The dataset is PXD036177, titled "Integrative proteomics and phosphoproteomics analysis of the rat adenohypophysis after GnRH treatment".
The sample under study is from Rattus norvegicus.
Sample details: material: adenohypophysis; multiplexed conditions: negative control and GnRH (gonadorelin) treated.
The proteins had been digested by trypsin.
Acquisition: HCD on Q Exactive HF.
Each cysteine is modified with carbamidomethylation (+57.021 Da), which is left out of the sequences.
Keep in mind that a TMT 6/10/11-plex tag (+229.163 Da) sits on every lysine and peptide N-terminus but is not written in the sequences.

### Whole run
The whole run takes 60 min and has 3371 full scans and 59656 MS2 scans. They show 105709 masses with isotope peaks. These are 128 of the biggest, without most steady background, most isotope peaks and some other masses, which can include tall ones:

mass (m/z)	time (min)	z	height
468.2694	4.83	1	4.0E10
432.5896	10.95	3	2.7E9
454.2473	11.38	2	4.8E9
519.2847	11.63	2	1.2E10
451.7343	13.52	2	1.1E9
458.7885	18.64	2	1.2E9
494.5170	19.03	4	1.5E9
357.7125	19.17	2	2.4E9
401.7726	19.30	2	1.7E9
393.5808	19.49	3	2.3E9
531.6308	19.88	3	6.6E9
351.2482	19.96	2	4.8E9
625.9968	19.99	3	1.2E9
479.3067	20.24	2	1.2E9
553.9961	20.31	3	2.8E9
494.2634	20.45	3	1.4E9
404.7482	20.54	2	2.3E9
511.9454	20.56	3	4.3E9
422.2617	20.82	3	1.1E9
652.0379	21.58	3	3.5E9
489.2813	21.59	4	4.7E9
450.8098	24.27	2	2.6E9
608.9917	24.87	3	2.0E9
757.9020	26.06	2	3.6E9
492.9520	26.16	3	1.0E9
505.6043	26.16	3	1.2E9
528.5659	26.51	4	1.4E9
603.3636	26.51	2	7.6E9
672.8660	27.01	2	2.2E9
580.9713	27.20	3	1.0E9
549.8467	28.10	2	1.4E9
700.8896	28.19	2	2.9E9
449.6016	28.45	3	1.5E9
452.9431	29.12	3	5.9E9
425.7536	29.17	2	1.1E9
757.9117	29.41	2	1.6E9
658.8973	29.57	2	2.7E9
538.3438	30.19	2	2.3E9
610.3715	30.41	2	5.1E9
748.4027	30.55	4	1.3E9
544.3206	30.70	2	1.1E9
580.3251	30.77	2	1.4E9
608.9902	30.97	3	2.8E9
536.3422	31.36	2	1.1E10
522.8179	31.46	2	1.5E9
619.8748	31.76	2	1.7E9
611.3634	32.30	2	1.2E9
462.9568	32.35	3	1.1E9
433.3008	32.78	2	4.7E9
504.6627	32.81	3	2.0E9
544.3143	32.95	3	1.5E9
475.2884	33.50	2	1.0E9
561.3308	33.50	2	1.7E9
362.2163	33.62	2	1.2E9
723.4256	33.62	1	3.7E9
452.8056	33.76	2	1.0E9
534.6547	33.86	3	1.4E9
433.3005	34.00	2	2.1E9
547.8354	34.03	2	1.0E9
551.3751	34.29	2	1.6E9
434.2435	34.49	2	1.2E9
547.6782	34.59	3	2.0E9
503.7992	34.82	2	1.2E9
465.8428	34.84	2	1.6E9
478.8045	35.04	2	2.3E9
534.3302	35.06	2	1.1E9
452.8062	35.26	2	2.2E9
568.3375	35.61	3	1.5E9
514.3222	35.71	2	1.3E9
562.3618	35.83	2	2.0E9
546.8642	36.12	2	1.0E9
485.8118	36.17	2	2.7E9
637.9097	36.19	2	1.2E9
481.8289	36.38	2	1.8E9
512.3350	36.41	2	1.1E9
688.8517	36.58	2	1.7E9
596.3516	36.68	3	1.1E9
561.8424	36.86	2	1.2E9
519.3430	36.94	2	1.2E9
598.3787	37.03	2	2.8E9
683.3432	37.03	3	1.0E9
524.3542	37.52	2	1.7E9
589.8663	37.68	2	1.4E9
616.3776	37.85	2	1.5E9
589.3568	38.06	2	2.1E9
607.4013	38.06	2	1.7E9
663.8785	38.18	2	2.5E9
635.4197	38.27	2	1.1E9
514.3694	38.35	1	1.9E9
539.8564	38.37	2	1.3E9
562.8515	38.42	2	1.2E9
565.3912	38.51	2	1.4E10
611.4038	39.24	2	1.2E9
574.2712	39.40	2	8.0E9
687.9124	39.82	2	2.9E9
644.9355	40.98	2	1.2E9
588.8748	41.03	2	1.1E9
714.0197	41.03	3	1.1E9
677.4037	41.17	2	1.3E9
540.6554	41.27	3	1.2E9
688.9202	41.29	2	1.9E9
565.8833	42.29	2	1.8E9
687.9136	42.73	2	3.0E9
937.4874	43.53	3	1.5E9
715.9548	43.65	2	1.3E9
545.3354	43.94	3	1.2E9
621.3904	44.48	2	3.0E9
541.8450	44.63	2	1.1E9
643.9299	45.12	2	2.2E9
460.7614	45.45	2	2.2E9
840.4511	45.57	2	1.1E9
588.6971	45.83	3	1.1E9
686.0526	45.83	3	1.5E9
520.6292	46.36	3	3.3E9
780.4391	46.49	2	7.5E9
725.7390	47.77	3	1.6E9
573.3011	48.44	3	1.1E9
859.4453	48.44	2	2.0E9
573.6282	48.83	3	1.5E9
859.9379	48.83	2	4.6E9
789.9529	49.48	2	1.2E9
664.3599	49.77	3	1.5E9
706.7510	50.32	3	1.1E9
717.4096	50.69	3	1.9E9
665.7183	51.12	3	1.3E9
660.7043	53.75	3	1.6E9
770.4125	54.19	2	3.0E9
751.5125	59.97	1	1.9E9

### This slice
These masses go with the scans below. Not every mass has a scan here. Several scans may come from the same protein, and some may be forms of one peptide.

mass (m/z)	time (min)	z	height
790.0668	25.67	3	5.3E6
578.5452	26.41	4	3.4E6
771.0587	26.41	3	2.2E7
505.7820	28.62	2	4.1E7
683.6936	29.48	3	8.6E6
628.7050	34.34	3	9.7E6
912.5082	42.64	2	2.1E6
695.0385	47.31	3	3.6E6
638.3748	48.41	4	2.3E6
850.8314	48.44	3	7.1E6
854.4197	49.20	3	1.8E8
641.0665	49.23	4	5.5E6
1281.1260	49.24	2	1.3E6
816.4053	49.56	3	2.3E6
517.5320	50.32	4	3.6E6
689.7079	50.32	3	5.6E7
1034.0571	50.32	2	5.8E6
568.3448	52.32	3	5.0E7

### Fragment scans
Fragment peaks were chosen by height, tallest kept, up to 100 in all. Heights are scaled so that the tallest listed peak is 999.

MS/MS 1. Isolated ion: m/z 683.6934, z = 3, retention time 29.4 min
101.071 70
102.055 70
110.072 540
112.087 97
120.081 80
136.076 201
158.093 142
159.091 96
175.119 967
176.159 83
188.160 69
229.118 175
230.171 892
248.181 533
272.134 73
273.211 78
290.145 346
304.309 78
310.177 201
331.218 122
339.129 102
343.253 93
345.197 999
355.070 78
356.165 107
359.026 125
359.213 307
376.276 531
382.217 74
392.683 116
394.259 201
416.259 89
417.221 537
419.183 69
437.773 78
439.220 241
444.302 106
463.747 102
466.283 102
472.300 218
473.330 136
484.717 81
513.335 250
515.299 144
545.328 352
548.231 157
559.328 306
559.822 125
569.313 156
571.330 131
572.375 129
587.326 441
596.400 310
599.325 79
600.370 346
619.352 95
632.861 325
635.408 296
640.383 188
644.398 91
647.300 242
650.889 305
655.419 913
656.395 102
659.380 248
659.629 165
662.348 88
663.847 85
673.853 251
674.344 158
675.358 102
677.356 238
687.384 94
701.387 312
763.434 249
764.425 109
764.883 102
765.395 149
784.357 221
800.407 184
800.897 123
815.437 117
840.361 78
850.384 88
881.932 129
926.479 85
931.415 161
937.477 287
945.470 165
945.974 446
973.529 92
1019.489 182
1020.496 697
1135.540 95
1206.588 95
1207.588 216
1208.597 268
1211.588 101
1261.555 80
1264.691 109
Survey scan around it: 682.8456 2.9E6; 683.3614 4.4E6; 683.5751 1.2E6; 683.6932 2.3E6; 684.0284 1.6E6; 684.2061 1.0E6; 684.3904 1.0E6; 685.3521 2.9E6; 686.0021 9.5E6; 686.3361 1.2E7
Call: KAESGWFHVEEDR via the M+1 peak (99%)
Protein: 17S U2 SnRNP complex component HTATSF1 (Htatsf1, A6KSQ2)
Peaks accounted for: immonium E (102.055); immonium H (110.072); immonium R-NH3 (112.087); immonium F (120.081); y1-NH3 (158.093); immonium W (159.091); y1 (175.119); intact tag (230.171); y2-H2O (272.134); y2 (290.145); y6++ (392.683); b3++ (394.259); y3 (419.183); b4++ (437.773); b5++ (466.283); y4 (548.231); b6++ (559.328); b7++ (632.861); y5 (647.300); p-H2O+++ (677.356); b8++ (701.387); y6 (784.357); b10++ (815.437); y7 (931.415); b12++ (937.477); y10 (1261.555); b7 (1264.691)

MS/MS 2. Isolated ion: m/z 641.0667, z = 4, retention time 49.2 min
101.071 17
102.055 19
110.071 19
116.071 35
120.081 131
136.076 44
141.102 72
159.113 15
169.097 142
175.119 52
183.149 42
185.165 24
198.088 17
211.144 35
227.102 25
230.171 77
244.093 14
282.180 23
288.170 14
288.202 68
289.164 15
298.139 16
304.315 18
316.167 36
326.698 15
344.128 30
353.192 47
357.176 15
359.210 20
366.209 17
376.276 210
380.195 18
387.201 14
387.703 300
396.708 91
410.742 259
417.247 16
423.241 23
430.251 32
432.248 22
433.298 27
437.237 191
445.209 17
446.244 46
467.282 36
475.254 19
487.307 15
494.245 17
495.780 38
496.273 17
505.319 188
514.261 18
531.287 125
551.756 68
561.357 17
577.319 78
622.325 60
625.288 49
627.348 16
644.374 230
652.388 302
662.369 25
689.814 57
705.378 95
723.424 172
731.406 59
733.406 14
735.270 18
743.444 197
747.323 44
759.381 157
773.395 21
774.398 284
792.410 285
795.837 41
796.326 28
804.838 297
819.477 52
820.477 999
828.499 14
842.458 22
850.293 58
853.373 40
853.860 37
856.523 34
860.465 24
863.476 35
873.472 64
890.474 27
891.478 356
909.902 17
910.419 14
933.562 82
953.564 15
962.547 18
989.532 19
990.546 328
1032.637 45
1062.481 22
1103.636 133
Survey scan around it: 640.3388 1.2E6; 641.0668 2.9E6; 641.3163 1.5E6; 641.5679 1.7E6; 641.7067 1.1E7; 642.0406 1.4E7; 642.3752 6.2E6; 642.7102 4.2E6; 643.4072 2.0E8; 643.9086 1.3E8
Call: NMFHPMDFEDDPLVLNEIR (99%)
Protein: 17S U2 SnRNP complex component HTATSF1 (Htatsf1, A6KSQ2)
Peaks accounted for: immonium E (102.055); immonium H (110.071); immonium F (120.081); y1 (175.119); intact tag (230.171); y2 (288.202); int. PMD (344.128); int. LNE (357.176); b4++ (380.195); y3 (417.247); b2 (475.254); b6++ (494.245); y4-NH3 (514.261); y4 (531.287); b7++ (551.756); b3 (622.325); b8++ (625.288); y5-NH3 (627.348); y5 (644.374); b9++ (689.814); int. PMDFED (735.270); y6 (743.444); b10++ (747.323); b4 (759.381); b11-H2O++ (795.837); b11-NH3++ (796.326); b11++ (804.838); b12++ (853.373); y7 (856.523); b13++ (909.902)
Apparently also in the isolation window: EAFQSVVLPAFEK [z=3] - y1 (376.276); b2 (430.251); y2 (505.319); b3 (577.319); y3 (652.388); b4 (705.378); y4 (723.424); b5 (792.410); y5 (820.477); b6 (891.478); y6 (933.562); b7 (990.546); y7 (1032.637); b8 (1103.636)

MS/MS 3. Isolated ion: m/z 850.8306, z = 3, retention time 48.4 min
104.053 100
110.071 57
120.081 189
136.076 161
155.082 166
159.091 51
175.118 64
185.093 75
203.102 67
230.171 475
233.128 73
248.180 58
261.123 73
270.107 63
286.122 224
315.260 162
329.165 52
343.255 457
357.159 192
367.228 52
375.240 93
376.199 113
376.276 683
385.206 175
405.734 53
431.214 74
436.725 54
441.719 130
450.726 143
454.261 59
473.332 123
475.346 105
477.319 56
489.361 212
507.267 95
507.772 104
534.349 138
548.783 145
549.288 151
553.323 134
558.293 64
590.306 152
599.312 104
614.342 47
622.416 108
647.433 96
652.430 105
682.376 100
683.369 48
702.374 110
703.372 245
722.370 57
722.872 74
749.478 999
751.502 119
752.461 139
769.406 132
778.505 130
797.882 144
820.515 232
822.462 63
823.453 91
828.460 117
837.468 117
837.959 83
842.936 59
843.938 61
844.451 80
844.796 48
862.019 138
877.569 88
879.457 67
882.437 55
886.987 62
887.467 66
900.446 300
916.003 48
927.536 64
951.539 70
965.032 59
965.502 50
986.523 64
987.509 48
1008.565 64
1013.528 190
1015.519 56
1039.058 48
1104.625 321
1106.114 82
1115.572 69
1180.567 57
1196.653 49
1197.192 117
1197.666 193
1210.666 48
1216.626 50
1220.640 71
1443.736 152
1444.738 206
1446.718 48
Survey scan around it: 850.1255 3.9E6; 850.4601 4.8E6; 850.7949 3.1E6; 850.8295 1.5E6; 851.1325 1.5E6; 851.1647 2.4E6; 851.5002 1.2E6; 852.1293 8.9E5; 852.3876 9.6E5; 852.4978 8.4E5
Call: LPICDKCGTGIVGVFVK (90%)
Protein: PDZ and LIM domain protein 1 (Pdlim1, P52944)
Peaks accounted for: immonium F (120.081); intact tag (230.171); a1 (315.260); b1 (343.255); y1 (376.276); y2 (475.346); y3 (622.416); y5 (778.505); b5 (828.460); b11++ (837.468); y12++ (862.019); y6 (877.569); b12++ (886.987); b14++ (965.032); y16++ (1104.625)
Apparently also in the isolation window: HSVESMITTLDPGMAPYIK [z=3] - b2 (454.261); y2 (489.361); b4 (682.376); y4 (749.478); b5 (769.406); y5 (820.515); b6 (900.446); b7 (1013.528); b11 (1443.736)

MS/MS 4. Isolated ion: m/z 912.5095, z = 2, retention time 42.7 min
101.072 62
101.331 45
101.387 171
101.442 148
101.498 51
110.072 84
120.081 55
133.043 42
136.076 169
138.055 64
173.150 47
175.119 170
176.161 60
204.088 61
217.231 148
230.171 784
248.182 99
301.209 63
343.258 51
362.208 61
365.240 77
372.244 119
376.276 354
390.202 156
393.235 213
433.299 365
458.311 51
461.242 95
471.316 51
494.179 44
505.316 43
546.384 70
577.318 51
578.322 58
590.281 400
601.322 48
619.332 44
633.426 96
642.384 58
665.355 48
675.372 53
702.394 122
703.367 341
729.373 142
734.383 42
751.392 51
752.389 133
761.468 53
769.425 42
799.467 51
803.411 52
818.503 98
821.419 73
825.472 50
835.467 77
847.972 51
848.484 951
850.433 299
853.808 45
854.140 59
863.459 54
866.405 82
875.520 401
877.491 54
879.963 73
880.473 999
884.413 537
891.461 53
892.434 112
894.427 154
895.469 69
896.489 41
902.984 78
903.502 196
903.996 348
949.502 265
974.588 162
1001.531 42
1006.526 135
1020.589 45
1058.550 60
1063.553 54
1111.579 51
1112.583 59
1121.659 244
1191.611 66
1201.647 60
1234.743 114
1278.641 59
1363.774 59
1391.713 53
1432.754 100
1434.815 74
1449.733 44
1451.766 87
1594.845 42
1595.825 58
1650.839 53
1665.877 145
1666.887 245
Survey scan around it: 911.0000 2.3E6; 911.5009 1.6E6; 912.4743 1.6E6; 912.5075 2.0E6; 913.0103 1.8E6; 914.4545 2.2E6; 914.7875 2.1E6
Call: CAEIFVGGQSIGK (99%)
Protein: Phenylalanine--tRNA ligase beta subunit (Farsb, Q68FT7)
Peaks accounted for: immonium Q (101.072); immonium F (120.081); immonium C(cam) (133.043); intact tag (230.171); a1 (362.208); y1 (376.276); b1 (390.202); y2 (433.299); b2 (461.242); y3 (546.384); b3 (590.281); a4 (675.372); b4 (703.367); y5 (761.468); y6 (818.503); b5 (850.433); y7 (875.520); p-H2O++ (903.502); p-NH3++ (903.996); b6 (949.502); y8 (974.588); b7 (1006.526); b8 (1063.553); y9 (1121.659); b9 (1191.611); y10 (1234.743); b10 (1278.641); y11 (1363.774); b11 (1391.713); y12 (1434.815)

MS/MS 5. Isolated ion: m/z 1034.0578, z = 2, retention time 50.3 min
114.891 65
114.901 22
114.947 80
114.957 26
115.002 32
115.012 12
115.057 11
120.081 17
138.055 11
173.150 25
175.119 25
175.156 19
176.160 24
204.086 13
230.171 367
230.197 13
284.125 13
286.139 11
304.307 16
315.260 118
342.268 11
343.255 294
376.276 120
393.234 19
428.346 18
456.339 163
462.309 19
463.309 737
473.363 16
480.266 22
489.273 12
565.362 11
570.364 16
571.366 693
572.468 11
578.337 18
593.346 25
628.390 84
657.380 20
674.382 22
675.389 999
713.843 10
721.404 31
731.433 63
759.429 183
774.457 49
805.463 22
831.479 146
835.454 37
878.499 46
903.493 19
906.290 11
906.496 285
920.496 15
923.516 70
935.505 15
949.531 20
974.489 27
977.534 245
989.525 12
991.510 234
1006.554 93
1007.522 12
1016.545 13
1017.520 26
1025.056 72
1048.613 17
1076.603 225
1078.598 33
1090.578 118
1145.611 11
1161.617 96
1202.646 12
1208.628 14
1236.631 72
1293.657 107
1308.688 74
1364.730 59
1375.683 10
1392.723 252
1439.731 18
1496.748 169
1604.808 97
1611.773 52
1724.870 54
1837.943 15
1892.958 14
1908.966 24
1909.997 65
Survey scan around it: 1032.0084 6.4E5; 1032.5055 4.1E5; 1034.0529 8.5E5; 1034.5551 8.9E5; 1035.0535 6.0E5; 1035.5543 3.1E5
Call: ILDGMFAVCGVPDSK (99%)
Protein: Histidine--tRNA ligase, cytoplasmic (Hars1, Q4QQV4)
Peaks accounted for: immonium F (120.081); intact tag (230.171); int. LDG (286.139); a1 (315.260); b1 (343.255); y1 (376.276); a2 (428.346); b2 (456.339); y2 (463.309); b3 (571.366); y3 (578.337); b4 (628.390); y4-H2O (657.380); y4 (675.389); a5 (731.433); b5 (759.429); y5 (774.457); y6 (831.479); a6 (878.499); b6 (906.496); y7-NH3 (974.489); b7 (977.534); y7 (991.510); p-H2O++ (1025.056); a8 (1048.613); b8 (1076.603); y8 (1090.578); y9 (1161.617); b9 (1236.631); b10 (1293.657); y10 (1308.688); a11 (1364.730); b11 (1392.723); y11 (1439.731); y12 (1496.748); b13 (1604.808); y13 (1611.773); y14 (1724.870)

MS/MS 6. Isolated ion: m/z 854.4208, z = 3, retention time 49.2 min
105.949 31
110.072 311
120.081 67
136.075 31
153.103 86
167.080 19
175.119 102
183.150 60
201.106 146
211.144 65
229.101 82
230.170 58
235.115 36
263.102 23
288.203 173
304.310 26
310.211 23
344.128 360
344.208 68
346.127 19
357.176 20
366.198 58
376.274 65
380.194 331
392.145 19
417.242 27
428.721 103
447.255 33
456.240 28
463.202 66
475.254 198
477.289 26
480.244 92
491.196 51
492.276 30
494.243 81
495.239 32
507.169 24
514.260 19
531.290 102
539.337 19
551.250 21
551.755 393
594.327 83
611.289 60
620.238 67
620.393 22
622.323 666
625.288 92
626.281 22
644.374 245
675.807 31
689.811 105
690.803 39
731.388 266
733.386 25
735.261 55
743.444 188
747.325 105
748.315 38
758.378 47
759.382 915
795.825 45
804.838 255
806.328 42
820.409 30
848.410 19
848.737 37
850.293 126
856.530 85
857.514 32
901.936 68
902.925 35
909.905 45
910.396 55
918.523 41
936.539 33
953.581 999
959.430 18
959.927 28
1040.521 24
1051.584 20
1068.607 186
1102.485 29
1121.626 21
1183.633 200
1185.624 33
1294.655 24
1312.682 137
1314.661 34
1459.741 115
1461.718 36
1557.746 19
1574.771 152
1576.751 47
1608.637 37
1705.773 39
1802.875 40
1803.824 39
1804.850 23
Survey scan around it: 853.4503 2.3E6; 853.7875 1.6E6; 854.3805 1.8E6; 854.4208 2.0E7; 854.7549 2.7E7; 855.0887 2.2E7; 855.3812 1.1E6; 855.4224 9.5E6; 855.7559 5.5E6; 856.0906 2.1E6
Same neutral mass as scan 2, at another charge and at about the same time. Recurring here: that scan's b13++, y1, y2, y3, y4, y5, y6 and y7.
Call: NMFHPMDFEDDPLVLNEIR (99%)
Protein: 17S U2 SnRNP complex component HTATSF1 (Htatsf1, A6KSQ2)
Peaks accounted for: immonium H (110.072); immonium F (120.081); y1 (175.119); int. PL-CO (183.150); int. PM-CO (201.106); int. PL (211.144); int. PM (229.101); intact tag (230.170); int. DF (263.102); y2 (288.203); int. PLV (310.211); int. PMD (344.128); int. LNE (357.176); b4++ (380.194); int. DFE (392.145); y3 (417.242); b5++ (428.721); a2 (447.255); b2 (475.254); y8++ (477.289); int. PMDF (491.196); b6++ (494.243); int. DFED (507.169); y4-NH3 (514.260); y4 (531.290); b7++ (551.755); a3 (594.327); int. PMDFE (620.238); b3 (622.323); b8++ (625.288); y5 (644.374); b9++ (689.811); a4 (731.388); int. PMDFED (735.261); y6 (743.444); b10++ (747.325); b4 (759.382); b11-H2O++ (795.825); b11++ (804.838); p-H2O+++ (848.410); p-NH3+++ (848.737); y7 (856.530); y15++ (901.936); b13++ (909.905); y8 (953.581); y9-NH3 (1051.584); y9 (1068.607); y10 (1183.633); y11-H2O (1294.655); y11 (1312.682); y12 (1459.741); y13-NH3 (1557.746); y13 (1574.771); y15 (1802.875)

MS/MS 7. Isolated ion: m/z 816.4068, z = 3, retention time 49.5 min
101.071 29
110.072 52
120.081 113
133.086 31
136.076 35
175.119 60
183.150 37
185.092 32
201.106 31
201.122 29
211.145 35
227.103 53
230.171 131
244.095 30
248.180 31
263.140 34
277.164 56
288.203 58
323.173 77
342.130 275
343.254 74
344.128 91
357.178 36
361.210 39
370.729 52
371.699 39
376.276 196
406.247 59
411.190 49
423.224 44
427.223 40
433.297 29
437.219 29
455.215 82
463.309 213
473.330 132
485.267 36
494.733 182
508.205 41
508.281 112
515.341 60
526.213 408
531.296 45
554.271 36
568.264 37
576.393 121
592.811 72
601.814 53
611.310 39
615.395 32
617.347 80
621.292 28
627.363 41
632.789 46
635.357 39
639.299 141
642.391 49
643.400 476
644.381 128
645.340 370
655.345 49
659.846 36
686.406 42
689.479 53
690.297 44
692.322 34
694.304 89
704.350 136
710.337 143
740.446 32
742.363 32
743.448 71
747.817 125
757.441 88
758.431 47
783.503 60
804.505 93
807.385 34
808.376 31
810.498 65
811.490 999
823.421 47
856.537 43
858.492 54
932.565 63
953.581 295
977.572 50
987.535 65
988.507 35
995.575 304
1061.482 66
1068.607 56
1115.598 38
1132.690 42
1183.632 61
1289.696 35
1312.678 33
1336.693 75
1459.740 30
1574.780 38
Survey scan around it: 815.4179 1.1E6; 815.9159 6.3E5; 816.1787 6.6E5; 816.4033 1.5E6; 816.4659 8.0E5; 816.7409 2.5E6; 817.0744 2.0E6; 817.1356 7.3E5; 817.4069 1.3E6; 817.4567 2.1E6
Relative to scan 2, the neutral mass is about 114.04 Da lighter. The peaks in common include scan 2's y1, y2, y4, y5, y6 and y7. Moved by the same mass, divided by the ion's charge: scan 2's b2 to 361.210 (b1 here), b3 to 508.281 (b2 here), b4 to 645.340 (b3 here), b4++ to 323.173 (b3++ here), b6++ to 437.219 (b5++ here).
Call: MFHPMDFEDDPLVLNEIR (99%)
Protein: 17S U2 SnRNP complex component HTATSF1 (Htatsf1, A6KSQ2)
Peaks accounted for: immonium H (110.072); immonium F (120.081); y1 (175.119); intact tag (230.171); y2 (288.203); b3++ (323.173); int. PMD (344.128); int. LNE (357.178); b1 (361.210); b4++ (371.699); b5++ (437.219); b6++ (494.733); b2 (508.281); y4 (531.296); b7++ (568.264); a3 (617.347); b8++ (632.789); y5 (644.381); b3 (645.340); b9++ (690.297); y6 (743.448); b10++ (747.817); y7 (856.537); y8 (953.581); y9 (1068.607); y10 (1183.632); y11 (1312.678); y12 (1459.740); y13 (1574.780)

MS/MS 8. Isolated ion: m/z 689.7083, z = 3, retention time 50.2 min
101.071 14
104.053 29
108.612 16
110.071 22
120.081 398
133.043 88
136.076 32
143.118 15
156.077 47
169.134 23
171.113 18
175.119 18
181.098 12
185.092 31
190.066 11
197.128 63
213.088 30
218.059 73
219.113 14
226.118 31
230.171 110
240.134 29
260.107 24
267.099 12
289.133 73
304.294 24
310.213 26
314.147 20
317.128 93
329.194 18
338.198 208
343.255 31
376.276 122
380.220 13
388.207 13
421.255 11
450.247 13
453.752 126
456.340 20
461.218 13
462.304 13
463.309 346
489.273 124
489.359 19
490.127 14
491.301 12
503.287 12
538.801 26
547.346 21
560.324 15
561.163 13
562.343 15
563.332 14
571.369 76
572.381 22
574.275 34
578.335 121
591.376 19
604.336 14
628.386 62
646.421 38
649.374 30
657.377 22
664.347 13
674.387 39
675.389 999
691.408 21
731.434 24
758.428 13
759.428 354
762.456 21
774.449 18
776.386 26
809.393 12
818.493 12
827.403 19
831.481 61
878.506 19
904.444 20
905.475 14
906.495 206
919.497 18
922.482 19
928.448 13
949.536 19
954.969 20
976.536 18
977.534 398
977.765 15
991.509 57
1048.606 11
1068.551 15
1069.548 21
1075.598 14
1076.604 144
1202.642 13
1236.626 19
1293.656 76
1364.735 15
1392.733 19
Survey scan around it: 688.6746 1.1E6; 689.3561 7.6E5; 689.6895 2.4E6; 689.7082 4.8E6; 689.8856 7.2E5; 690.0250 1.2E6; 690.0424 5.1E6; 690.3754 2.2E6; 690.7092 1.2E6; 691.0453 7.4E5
Same neutral mass as scan 5, at another charge and at about the same time. Recurring here: that scan's b11, y1, y2, y3, y4, y5, y6 and y7.
Call: ILDGMFAVCGVPDSK (99%)
Protein: Histidine--tRNA ligase, cytoplasmic (Hars1, Q4QQV4)
Peaks accounted for: immonium M (104.053); immonium F (120.081); immonium C(cam) (133.043); int. AV-CO (143.118); int. VP-CO (169.134); int. AV (171.113); int. PD-CO (185.092); int. CG-CO (190.066); int. VP (197.128); int. PD (213.088); int. CG (218.059); int. FA (219.113); intact tag (230.171); int. VC (260.107); int. VCG (317.128); y4-H2O++ (329.194); y4++ (338.198); b1 (343.255); y1 (376.276); b2 (456.340); y2 (463.309); y3-H2O (560.324); b3 (571.369); y3 (578.335); b4 (628.386); y4-H2O (657.377); y4 (675.389); a5 (731.434); b5 (759.428); y5 (774.449); y6 (831.481); a6 (878.506); b6 (906.495); a7 (949.536); b7 (977.534); y7 (991.509); a8 (1048.606); b8 (1076.604); b9 (1236.626); b10 (1293.656); a11 (1364.735); b11 (1392.733)

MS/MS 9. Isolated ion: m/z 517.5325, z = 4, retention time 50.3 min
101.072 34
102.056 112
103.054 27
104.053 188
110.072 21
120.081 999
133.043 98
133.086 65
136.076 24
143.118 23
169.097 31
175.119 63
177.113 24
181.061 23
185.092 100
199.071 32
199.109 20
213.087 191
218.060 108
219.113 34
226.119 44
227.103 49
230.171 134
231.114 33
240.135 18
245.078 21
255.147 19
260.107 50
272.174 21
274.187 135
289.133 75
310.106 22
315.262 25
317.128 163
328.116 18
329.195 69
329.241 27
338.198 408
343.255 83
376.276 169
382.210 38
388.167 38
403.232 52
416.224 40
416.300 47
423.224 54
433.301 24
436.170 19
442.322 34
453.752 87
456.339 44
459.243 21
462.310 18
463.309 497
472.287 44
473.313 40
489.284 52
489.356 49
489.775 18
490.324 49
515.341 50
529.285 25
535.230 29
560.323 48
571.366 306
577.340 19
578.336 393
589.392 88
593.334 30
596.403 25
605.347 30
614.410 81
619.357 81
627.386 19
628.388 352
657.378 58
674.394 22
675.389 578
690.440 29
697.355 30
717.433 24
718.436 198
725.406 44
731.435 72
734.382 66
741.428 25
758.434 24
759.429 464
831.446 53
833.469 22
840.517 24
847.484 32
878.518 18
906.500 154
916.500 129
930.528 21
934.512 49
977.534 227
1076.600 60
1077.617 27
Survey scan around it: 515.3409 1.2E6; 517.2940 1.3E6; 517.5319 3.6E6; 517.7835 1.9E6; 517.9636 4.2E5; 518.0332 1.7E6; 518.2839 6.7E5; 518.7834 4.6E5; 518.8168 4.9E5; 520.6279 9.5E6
The same neutral mass as scan 5, in a different charge state and at about the same time. Recurring here: that scan's b5, b6, b7, b8, y1, y2, y3 and y4.
Call: ILDGMFAVCGVPDSK (99%)
Protein: Histidine--tRNA ligase, cytoplasmic (Hars1, Q4QQV4)
Peaks accounted for: immonium M (104.053); immonium F (120.081); immonium C(cam) (133.043); int. PD-CO (185.092); int. PD (213.087); int. CG (218.060); int. FA (219.113); intact tag (230.171); int. VC (260.107); a1 (315.262); int. VCG (317.128); y4-H2O++ (329.195); y4++ (338.198); b1 (343.255); y1 (376.276); int. AVCG (388.167); b2 (456.339); y2 (463.309); y3-H2O (560.323); b3 (571.366); y3 (578.336); b4 (628.388); y4-H2O (657.378); y4 (675.389); a5 (731.435); b5 (759.429); b6 (906.500); b7 (977.534); b8 (1076.600)

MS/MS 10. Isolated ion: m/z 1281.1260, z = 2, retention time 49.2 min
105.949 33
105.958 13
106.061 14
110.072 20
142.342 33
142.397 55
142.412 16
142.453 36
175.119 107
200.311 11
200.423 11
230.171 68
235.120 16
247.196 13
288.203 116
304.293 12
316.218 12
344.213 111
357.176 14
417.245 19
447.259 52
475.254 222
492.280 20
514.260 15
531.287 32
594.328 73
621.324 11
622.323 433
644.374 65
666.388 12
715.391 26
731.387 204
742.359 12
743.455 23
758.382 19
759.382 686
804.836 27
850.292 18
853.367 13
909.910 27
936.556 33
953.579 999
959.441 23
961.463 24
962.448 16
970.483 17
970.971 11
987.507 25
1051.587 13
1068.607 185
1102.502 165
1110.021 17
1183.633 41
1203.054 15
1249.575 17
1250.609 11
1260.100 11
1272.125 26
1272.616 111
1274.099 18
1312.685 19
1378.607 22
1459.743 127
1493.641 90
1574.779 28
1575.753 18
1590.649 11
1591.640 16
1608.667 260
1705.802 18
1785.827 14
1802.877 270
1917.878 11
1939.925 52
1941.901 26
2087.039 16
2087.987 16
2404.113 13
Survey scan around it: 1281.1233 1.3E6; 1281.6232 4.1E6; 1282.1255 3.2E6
Same neutral mass as scan 2, in a different charge state and at about the same time. Recurring here: scan 2's b11++, b12++, b13++, y1, y2, y3, y4 and y5.
Call: NMFHPMDFEDDPLVLNEIR (99%)
Protein: 17S U2 SnRNP complex component HTATSF1 (Htatsf1, A6KSQ2)
Peaks accounted for: immonium H (110.072); y1 (175.119); intact tag (230.171); int. HP (235.120); y2 (288.203); a1 (316.218); b1 (344.213); int. LNE (357.176); y3 (417.245); a2 (447.259); b2 (475.254); y4-NH3 (514.260); y4 (531.287); a3 (594.328); b3 (622.323); y5 (644.374); a4 (731.387); b4-NH3 (742.359); b4 (759.382); b11++ (804.836); b12++ (853.367); b13++ (909.910); y8-NH3 (936.556); y8 (953.579); b14++ (959.441); y16-H2O++ (961.463); y9-NH3 (1051.587); y9 (1068.607); b7 (1102.502); y10 (1183.633); b8 (1249.575); p-H2O++ (1272.125); p-NH3++ (1272.616); y11 (1312.685); b9 (1378.607); y12 (1459.743); b10 (1493.641); y13 (1574.779); b11-H2O (1590.649); b11-NH3 (1591.640); b11 (1608.667); y14 (1705.802); y15-NH3 (1785.827); y15 (1802.877); b14 (1917.878); y16 (1939.925)

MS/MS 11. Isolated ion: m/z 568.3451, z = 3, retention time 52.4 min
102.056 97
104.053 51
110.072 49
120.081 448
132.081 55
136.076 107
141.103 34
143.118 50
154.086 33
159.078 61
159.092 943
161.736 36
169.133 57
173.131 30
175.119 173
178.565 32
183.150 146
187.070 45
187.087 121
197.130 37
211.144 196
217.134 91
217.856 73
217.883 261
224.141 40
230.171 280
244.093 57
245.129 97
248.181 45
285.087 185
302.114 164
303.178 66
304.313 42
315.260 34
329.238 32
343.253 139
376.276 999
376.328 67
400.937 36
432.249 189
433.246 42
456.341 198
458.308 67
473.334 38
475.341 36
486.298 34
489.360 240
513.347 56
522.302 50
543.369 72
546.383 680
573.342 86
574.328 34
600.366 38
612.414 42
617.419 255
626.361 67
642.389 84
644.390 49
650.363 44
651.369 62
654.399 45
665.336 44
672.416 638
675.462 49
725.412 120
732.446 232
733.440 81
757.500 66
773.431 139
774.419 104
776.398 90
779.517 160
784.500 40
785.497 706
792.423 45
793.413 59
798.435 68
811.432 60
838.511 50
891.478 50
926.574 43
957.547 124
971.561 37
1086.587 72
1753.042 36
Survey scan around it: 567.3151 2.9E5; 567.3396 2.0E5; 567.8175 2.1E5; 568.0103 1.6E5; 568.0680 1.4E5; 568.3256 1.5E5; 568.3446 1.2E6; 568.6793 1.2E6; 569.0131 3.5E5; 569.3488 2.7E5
Call: LISELWDAGIK (99%)
Protein: Histidine--tRNA ligase, cytoplasmic (Hars1, Q4QQV4)
Peaks accounted for: immonium E (102.056); int. DA-CO (159.078); immonium W (159.092); int. DA (187.070); intact tag (230.171); int. DAG (244.093); int. WD (302.114); a1 (315.260); b1 (343.253); y1 (376.276); b2 (456.341); y2 (489.360); b3 (543.369); y3 (546.383); y4 (617.419); b4-H2O (654.399); b4 (672.416); y5 (732.446); a5 (757.500); b5 (785.497); b7 (1086.587)

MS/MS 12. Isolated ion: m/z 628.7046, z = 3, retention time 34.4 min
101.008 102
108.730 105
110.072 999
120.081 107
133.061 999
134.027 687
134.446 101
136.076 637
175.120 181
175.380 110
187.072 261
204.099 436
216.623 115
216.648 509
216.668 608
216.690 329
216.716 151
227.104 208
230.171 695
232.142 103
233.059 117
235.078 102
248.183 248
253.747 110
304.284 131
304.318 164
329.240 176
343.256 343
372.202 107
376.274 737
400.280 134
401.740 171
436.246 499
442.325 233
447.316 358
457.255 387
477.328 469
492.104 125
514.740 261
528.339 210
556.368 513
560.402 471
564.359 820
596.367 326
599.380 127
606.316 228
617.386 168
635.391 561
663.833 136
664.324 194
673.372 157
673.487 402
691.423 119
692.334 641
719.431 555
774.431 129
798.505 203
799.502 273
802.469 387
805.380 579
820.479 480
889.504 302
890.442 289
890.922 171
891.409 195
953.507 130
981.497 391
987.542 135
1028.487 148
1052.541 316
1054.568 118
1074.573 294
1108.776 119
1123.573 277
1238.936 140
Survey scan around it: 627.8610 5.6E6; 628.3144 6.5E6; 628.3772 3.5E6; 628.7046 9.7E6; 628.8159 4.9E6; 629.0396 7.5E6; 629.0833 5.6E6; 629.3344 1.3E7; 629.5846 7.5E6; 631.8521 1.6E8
Call: NTDLTVNSHLIAK (99%)
Protein: Protein SON (Son, F1MAQ7)
Peaks accounted for: immonium H (110.072); intact tag (230.171); y1 (376.274); y2 (447.316); y3 (560.402); b9++ (606.316); b4 (673.372); y4 (673.487); b5 (774.431); b7 (987.542); b8 (1074.573)

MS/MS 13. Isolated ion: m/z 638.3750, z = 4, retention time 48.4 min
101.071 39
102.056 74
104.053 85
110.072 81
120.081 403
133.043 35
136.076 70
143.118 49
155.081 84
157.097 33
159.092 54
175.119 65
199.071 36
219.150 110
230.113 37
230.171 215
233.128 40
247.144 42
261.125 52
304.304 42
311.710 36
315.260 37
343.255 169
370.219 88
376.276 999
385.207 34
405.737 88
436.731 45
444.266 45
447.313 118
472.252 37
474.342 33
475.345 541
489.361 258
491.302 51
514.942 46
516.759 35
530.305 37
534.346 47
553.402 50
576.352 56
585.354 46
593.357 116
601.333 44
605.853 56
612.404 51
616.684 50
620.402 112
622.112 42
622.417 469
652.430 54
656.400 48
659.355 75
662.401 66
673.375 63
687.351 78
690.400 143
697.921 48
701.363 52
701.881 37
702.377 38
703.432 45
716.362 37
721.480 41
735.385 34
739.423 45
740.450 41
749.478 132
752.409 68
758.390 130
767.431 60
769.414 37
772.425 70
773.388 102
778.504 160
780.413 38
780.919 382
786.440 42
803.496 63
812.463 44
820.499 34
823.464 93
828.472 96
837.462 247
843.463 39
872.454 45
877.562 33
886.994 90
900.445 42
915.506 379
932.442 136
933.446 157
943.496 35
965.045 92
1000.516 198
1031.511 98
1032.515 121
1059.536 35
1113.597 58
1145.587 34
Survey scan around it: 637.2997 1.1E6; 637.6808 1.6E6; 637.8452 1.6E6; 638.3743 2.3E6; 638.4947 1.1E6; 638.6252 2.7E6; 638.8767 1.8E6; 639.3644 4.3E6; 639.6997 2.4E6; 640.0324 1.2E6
The same neutral mass as scan 3, in a different charge state and at about the same time. Shared peaks include that scan's b1, b11++, b12++, b14++, y1, y2, y3 and y5.
Call: LPICDKCGTGIVGVFVK (99%)
Protein: PDZ and LIM domain protein 1 (Pdlim1, P52944)
Peaks accounted for: immonium F (120.081); immonium C(cam) (133.043); int. VG (157.097); int. VF-CO (219.150); intact tag (230.171); int. VF (247.144); y3++ (311.710); a1 (315.260); b1 (343.255); y1 (376.276); y2 (475.345); b6++ (593.357); y3 (622.417); b7++ (673.375); b8++ (701.881); b8++ M+1 (702.377); y4 (721.480); b9++ (752.409); y5 (778.504); b10++ (780.919); b11++ (837.462); int. PICDK (843.463); b12++ (886.994); b13++ (915.506); b14++ (965.045)
Apparently also in the isolation window: EGLDEVAGIINEAK [z=3] - y2 (447.313); y4 (690.400); b5 (773.388); b6 (872.454); b7 (943.496); b8 (1000.516); b9 (1113.597)

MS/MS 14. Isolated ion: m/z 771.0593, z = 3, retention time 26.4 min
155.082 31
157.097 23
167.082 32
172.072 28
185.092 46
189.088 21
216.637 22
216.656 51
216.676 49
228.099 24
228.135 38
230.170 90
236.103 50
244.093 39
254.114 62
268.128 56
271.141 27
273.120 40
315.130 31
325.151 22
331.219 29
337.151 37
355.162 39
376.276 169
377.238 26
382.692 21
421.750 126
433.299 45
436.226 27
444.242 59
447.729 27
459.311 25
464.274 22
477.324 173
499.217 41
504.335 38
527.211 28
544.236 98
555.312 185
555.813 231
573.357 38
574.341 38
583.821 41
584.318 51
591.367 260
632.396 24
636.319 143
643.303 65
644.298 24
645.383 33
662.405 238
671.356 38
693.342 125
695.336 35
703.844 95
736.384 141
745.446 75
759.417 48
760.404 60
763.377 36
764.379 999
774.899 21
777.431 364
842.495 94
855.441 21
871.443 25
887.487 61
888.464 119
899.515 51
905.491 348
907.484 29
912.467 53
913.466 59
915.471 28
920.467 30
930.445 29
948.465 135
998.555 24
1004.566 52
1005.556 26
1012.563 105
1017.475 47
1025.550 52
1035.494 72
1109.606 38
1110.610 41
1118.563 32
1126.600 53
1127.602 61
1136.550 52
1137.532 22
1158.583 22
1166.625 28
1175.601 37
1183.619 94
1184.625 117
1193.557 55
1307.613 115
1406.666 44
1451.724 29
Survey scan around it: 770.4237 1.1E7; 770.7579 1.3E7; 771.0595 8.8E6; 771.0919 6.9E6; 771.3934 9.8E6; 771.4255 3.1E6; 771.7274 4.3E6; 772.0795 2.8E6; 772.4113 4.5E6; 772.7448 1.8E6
Call: FSGDGAPSSTGNVQDANTK (99%)
Protein: 17S U2 SnRNP complex component HTATSF1 (Htatsf1, A6KSQ2)
Peaks accounted for: int. PS-CO (157.097); int. PS-H2O (167.082); int. GN (172.072); int. PS (185.092); int. ST (189.088); int. VQ (228.135); intact tag (230.170); int. QD (244.093); int. GNV (271.141); int. TGN (273.120); int. QDA (315.130); y1 (376.276); b1 (377.238); y6-H2O++ (444.242); y2-H2O (459.311); b2 (464.274); y2 (477.324); int. PSSTGN (544.236); y3-H2O (573.357); y3-NH3 (574.341); y3 (591.367); b4 (636.319); y4-NH3 (645.383); y4 (662.405); b5 (693.342); a6 (736.384); y5-H2O (759.417); y5-NH3 (760.404); b6 (764.379); y5 (777.431); y6-H2O (887.487); y6-NH3 (888.464); y6 (905.491); a8 (920.467); b8-H2O (930.445); b8 (948.465); y7 (1004.566); b9 (1035.494); b10 (1136.550); b11 (1193.557); b12 (1307.613); b13 (1406.666)

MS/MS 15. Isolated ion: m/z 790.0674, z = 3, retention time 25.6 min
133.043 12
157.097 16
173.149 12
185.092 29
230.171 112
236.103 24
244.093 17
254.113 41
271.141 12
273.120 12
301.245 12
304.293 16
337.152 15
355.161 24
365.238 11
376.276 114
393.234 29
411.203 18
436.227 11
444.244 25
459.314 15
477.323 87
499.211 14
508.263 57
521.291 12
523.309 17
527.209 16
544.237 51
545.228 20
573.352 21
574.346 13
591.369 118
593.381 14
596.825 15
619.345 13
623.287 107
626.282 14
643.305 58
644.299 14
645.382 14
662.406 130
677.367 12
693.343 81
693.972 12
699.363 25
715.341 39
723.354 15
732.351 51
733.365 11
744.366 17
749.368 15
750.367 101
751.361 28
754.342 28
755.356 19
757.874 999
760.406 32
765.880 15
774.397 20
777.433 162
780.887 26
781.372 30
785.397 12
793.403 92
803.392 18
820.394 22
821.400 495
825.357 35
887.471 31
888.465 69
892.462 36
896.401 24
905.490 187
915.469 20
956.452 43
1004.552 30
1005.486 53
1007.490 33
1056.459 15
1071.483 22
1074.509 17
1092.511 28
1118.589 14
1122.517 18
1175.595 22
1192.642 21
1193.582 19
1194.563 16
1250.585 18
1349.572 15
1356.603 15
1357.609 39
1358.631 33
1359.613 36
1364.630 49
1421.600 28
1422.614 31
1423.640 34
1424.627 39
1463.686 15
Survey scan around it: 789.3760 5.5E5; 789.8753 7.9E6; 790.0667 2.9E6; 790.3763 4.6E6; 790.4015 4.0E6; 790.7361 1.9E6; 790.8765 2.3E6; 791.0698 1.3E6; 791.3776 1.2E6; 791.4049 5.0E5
Compared with scan 14, this peptide measures about 57.02 Da heavier. Shared peaks include that scan's y1, y2, y3, y4, y5, y6 and y7. Moved by the same mass: scan 14's b2 to 521.291 (b3 here), b4 to 693.343 (b5 here), b5 to 750.367 (b6 here), b6 to 821.400 (b7 here), b8 to 1005.486 (b9 here).
Call: GFSGDGAPSSTGNVQDANTK (99%)
Protein: 17S U2 SnRNP complex component HTATSF1 (Htatsf1, A6KSQ2)
Peaks accounted for: int. PS-CO (157.097); int. PS (185.092); intact tag (230.171); int. QD (244.093); int. GNV (271.141); int. TGN (273.120); y1 (376.276); y6-H2O++ (444.244); y2-H2O (459.314); y2 (477.323); b3 (521.291); int. PSSTGN (544.237); y3-H2O (573.352); y3-NH3 (574.346); y3 (591.369); y4-NH3 (645.382); y4 (662.406); b5 (693.343); b6-H2O (732.351); b6 (750.367); y5-NH3 (760.406); y13-NH3++ (765.880); y13++ (774.397); y5 (777.433); a7 (793.403); b7-H2O (803.392); b7 (821.400); y6-H2O (887.471); y6-NH3 (888.465); y6 (905.490); y7 (1004.552); b9 (1005.486); b10-H2O (1074.509); b10 (1092.511); y8 (1118.589); b11 (1193.582); b12 (1250.585); b13 (1364.630); b14 (1463.686)

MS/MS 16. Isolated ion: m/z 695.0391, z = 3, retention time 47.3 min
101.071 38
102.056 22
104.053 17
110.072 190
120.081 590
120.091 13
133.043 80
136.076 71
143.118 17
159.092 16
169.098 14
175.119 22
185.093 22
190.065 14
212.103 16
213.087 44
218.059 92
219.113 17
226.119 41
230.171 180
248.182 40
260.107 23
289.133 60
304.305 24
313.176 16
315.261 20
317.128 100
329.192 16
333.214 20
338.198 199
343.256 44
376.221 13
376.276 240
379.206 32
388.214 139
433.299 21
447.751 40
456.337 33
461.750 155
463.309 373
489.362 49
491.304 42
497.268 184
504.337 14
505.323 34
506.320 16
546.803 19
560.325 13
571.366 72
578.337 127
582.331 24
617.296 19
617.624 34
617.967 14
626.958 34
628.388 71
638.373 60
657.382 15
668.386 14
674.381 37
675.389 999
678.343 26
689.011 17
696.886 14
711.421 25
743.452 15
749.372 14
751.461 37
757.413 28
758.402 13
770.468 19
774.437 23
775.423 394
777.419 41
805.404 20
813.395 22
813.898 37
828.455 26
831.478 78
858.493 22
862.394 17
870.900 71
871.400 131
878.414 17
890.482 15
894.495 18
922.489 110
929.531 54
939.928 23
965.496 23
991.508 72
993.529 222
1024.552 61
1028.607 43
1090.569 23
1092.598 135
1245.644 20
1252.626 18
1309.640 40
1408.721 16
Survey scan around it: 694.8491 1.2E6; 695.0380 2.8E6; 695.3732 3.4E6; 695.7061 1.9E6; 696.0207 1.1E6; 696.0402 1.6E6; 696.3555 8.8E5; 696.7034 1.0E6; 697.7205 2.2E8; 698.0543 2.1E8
Relative to scan 8, this peptide measures about 15.99 Da heavier. Recurring here: that scan's b4, y1, y2, y3, y4, y4++, y6 and y7. Moved by the same mass: that scan's b5 to 775.423, b6 to 922.489, b7 to 993.529, b8 to 1092.598, b9 to 1252.626.
Call: ILDGM[+15.9949]FAVCGVPDSK (99%)
Protein: Histidine--tRNA ligase, cytoplasmic (Hars1, Q4QQV4)
Peaks accounted for: immonium M (104.053); immonium F (120.081); immonium C(cam) (133.043); int. PD-CO (185.093); int. CG-CO (190.065); int. PD (213.087); int. CG (218.059); int. FA (219.113); intact tag (230.171); int. VC (260.107); a1 (315.261); int. VCG (317.128); y4-H2O++ (329.192); y4++ (338.198); b1 (343.256); y1 (376.276); b2 (456.337); y2 (463.309); y3-H2O (560.325); b3 (571.366); y3 (578.337); b4 (628.388); y4-H2O (657.382); y4 (675.389); b5-CH4SO (711.421); b5-H2O (757.413); b5 (775.423); y6 (831.478); b6-CH4SO (858.493); a6 (894.495); b6 (922.489); b7-CH4SO (929.531); y7 (991.508); b7 (993.529); y8 (1090.569); b8 (1092.598); b10-CH4SO (1245.644); b9 (1252.626); b10 (1309.640); b11 (1408.721)

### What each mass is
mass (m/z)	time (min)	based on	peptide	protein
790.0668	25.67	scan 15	GFSGDGAPSSTGNVQDANTK	Htatsf1
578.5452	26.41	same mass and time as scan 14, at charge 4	FSGDGAPSSTGNVQDANTK	Htatsf1
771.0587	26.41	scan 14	FSGDGAPSSTGNVQDANTK	Htatsf1
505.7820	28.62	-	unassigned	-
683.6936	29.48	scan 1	KAESGWFHVEEDR via the M+1 peak	Htatsf1
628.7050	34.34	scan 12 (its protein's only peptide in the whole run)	NTDLTVNSHLIAK	Son (rests on one peptide)
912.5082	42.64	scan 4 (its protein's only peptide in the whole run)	CAEIFVGGQSIGK	Farsb (rests on one peptide)
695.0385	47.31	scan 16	ILDGM[+15.9949]FAVCGVPDSK	Hars1
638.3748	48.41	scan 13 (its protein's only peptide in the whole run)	LPICDKCGTGIVGVFVK	Pdlim1 (rests on one peptide)
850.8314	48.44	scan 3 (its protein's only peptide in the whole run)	LPICDKCGTGIVGVFVK	Pdlim1 (rests on one peptide)
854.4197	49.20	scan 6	NMFHPMDFEDDPLVLNEIR	Htatsf1
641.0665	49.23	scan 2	NMFHPMDFEDDPLVLNEIR	Htatsf1
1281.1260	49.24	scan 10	NMFHPMDFEDDPLVLNEIR	Htatsf1
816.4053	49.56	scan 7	MFHPMDFEDDPLVLNEIR	Htatsf1
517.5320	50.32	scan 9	ILDGMFAVCGVPDSK	Hars1
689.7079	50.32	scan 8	ILDGMFAVCGVPDSK	Hars1
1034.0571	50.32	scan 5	ILDGMFAVCGVPDSK	Hars1
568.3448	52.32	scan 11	LISELWDAGIK	Hars1

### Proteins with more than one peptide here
- Scans 1, 2, 6, 7, 10, 14 and 15: 5 peptides of 17S U2 SnRNP complex component HTATSF1 (Htatsf1, A6KSQ2). These scans cover residues 76-95, 119-131 and 270-288 of its 776 residues.
- Scans 5, 8, 9, 11 and 16: 2 peptides of Histidine--tRNA ligase, cytoplasmic (Hars1, Q4QQV4). These scans cover residues 216-230 and 427-437 of its 508 residues.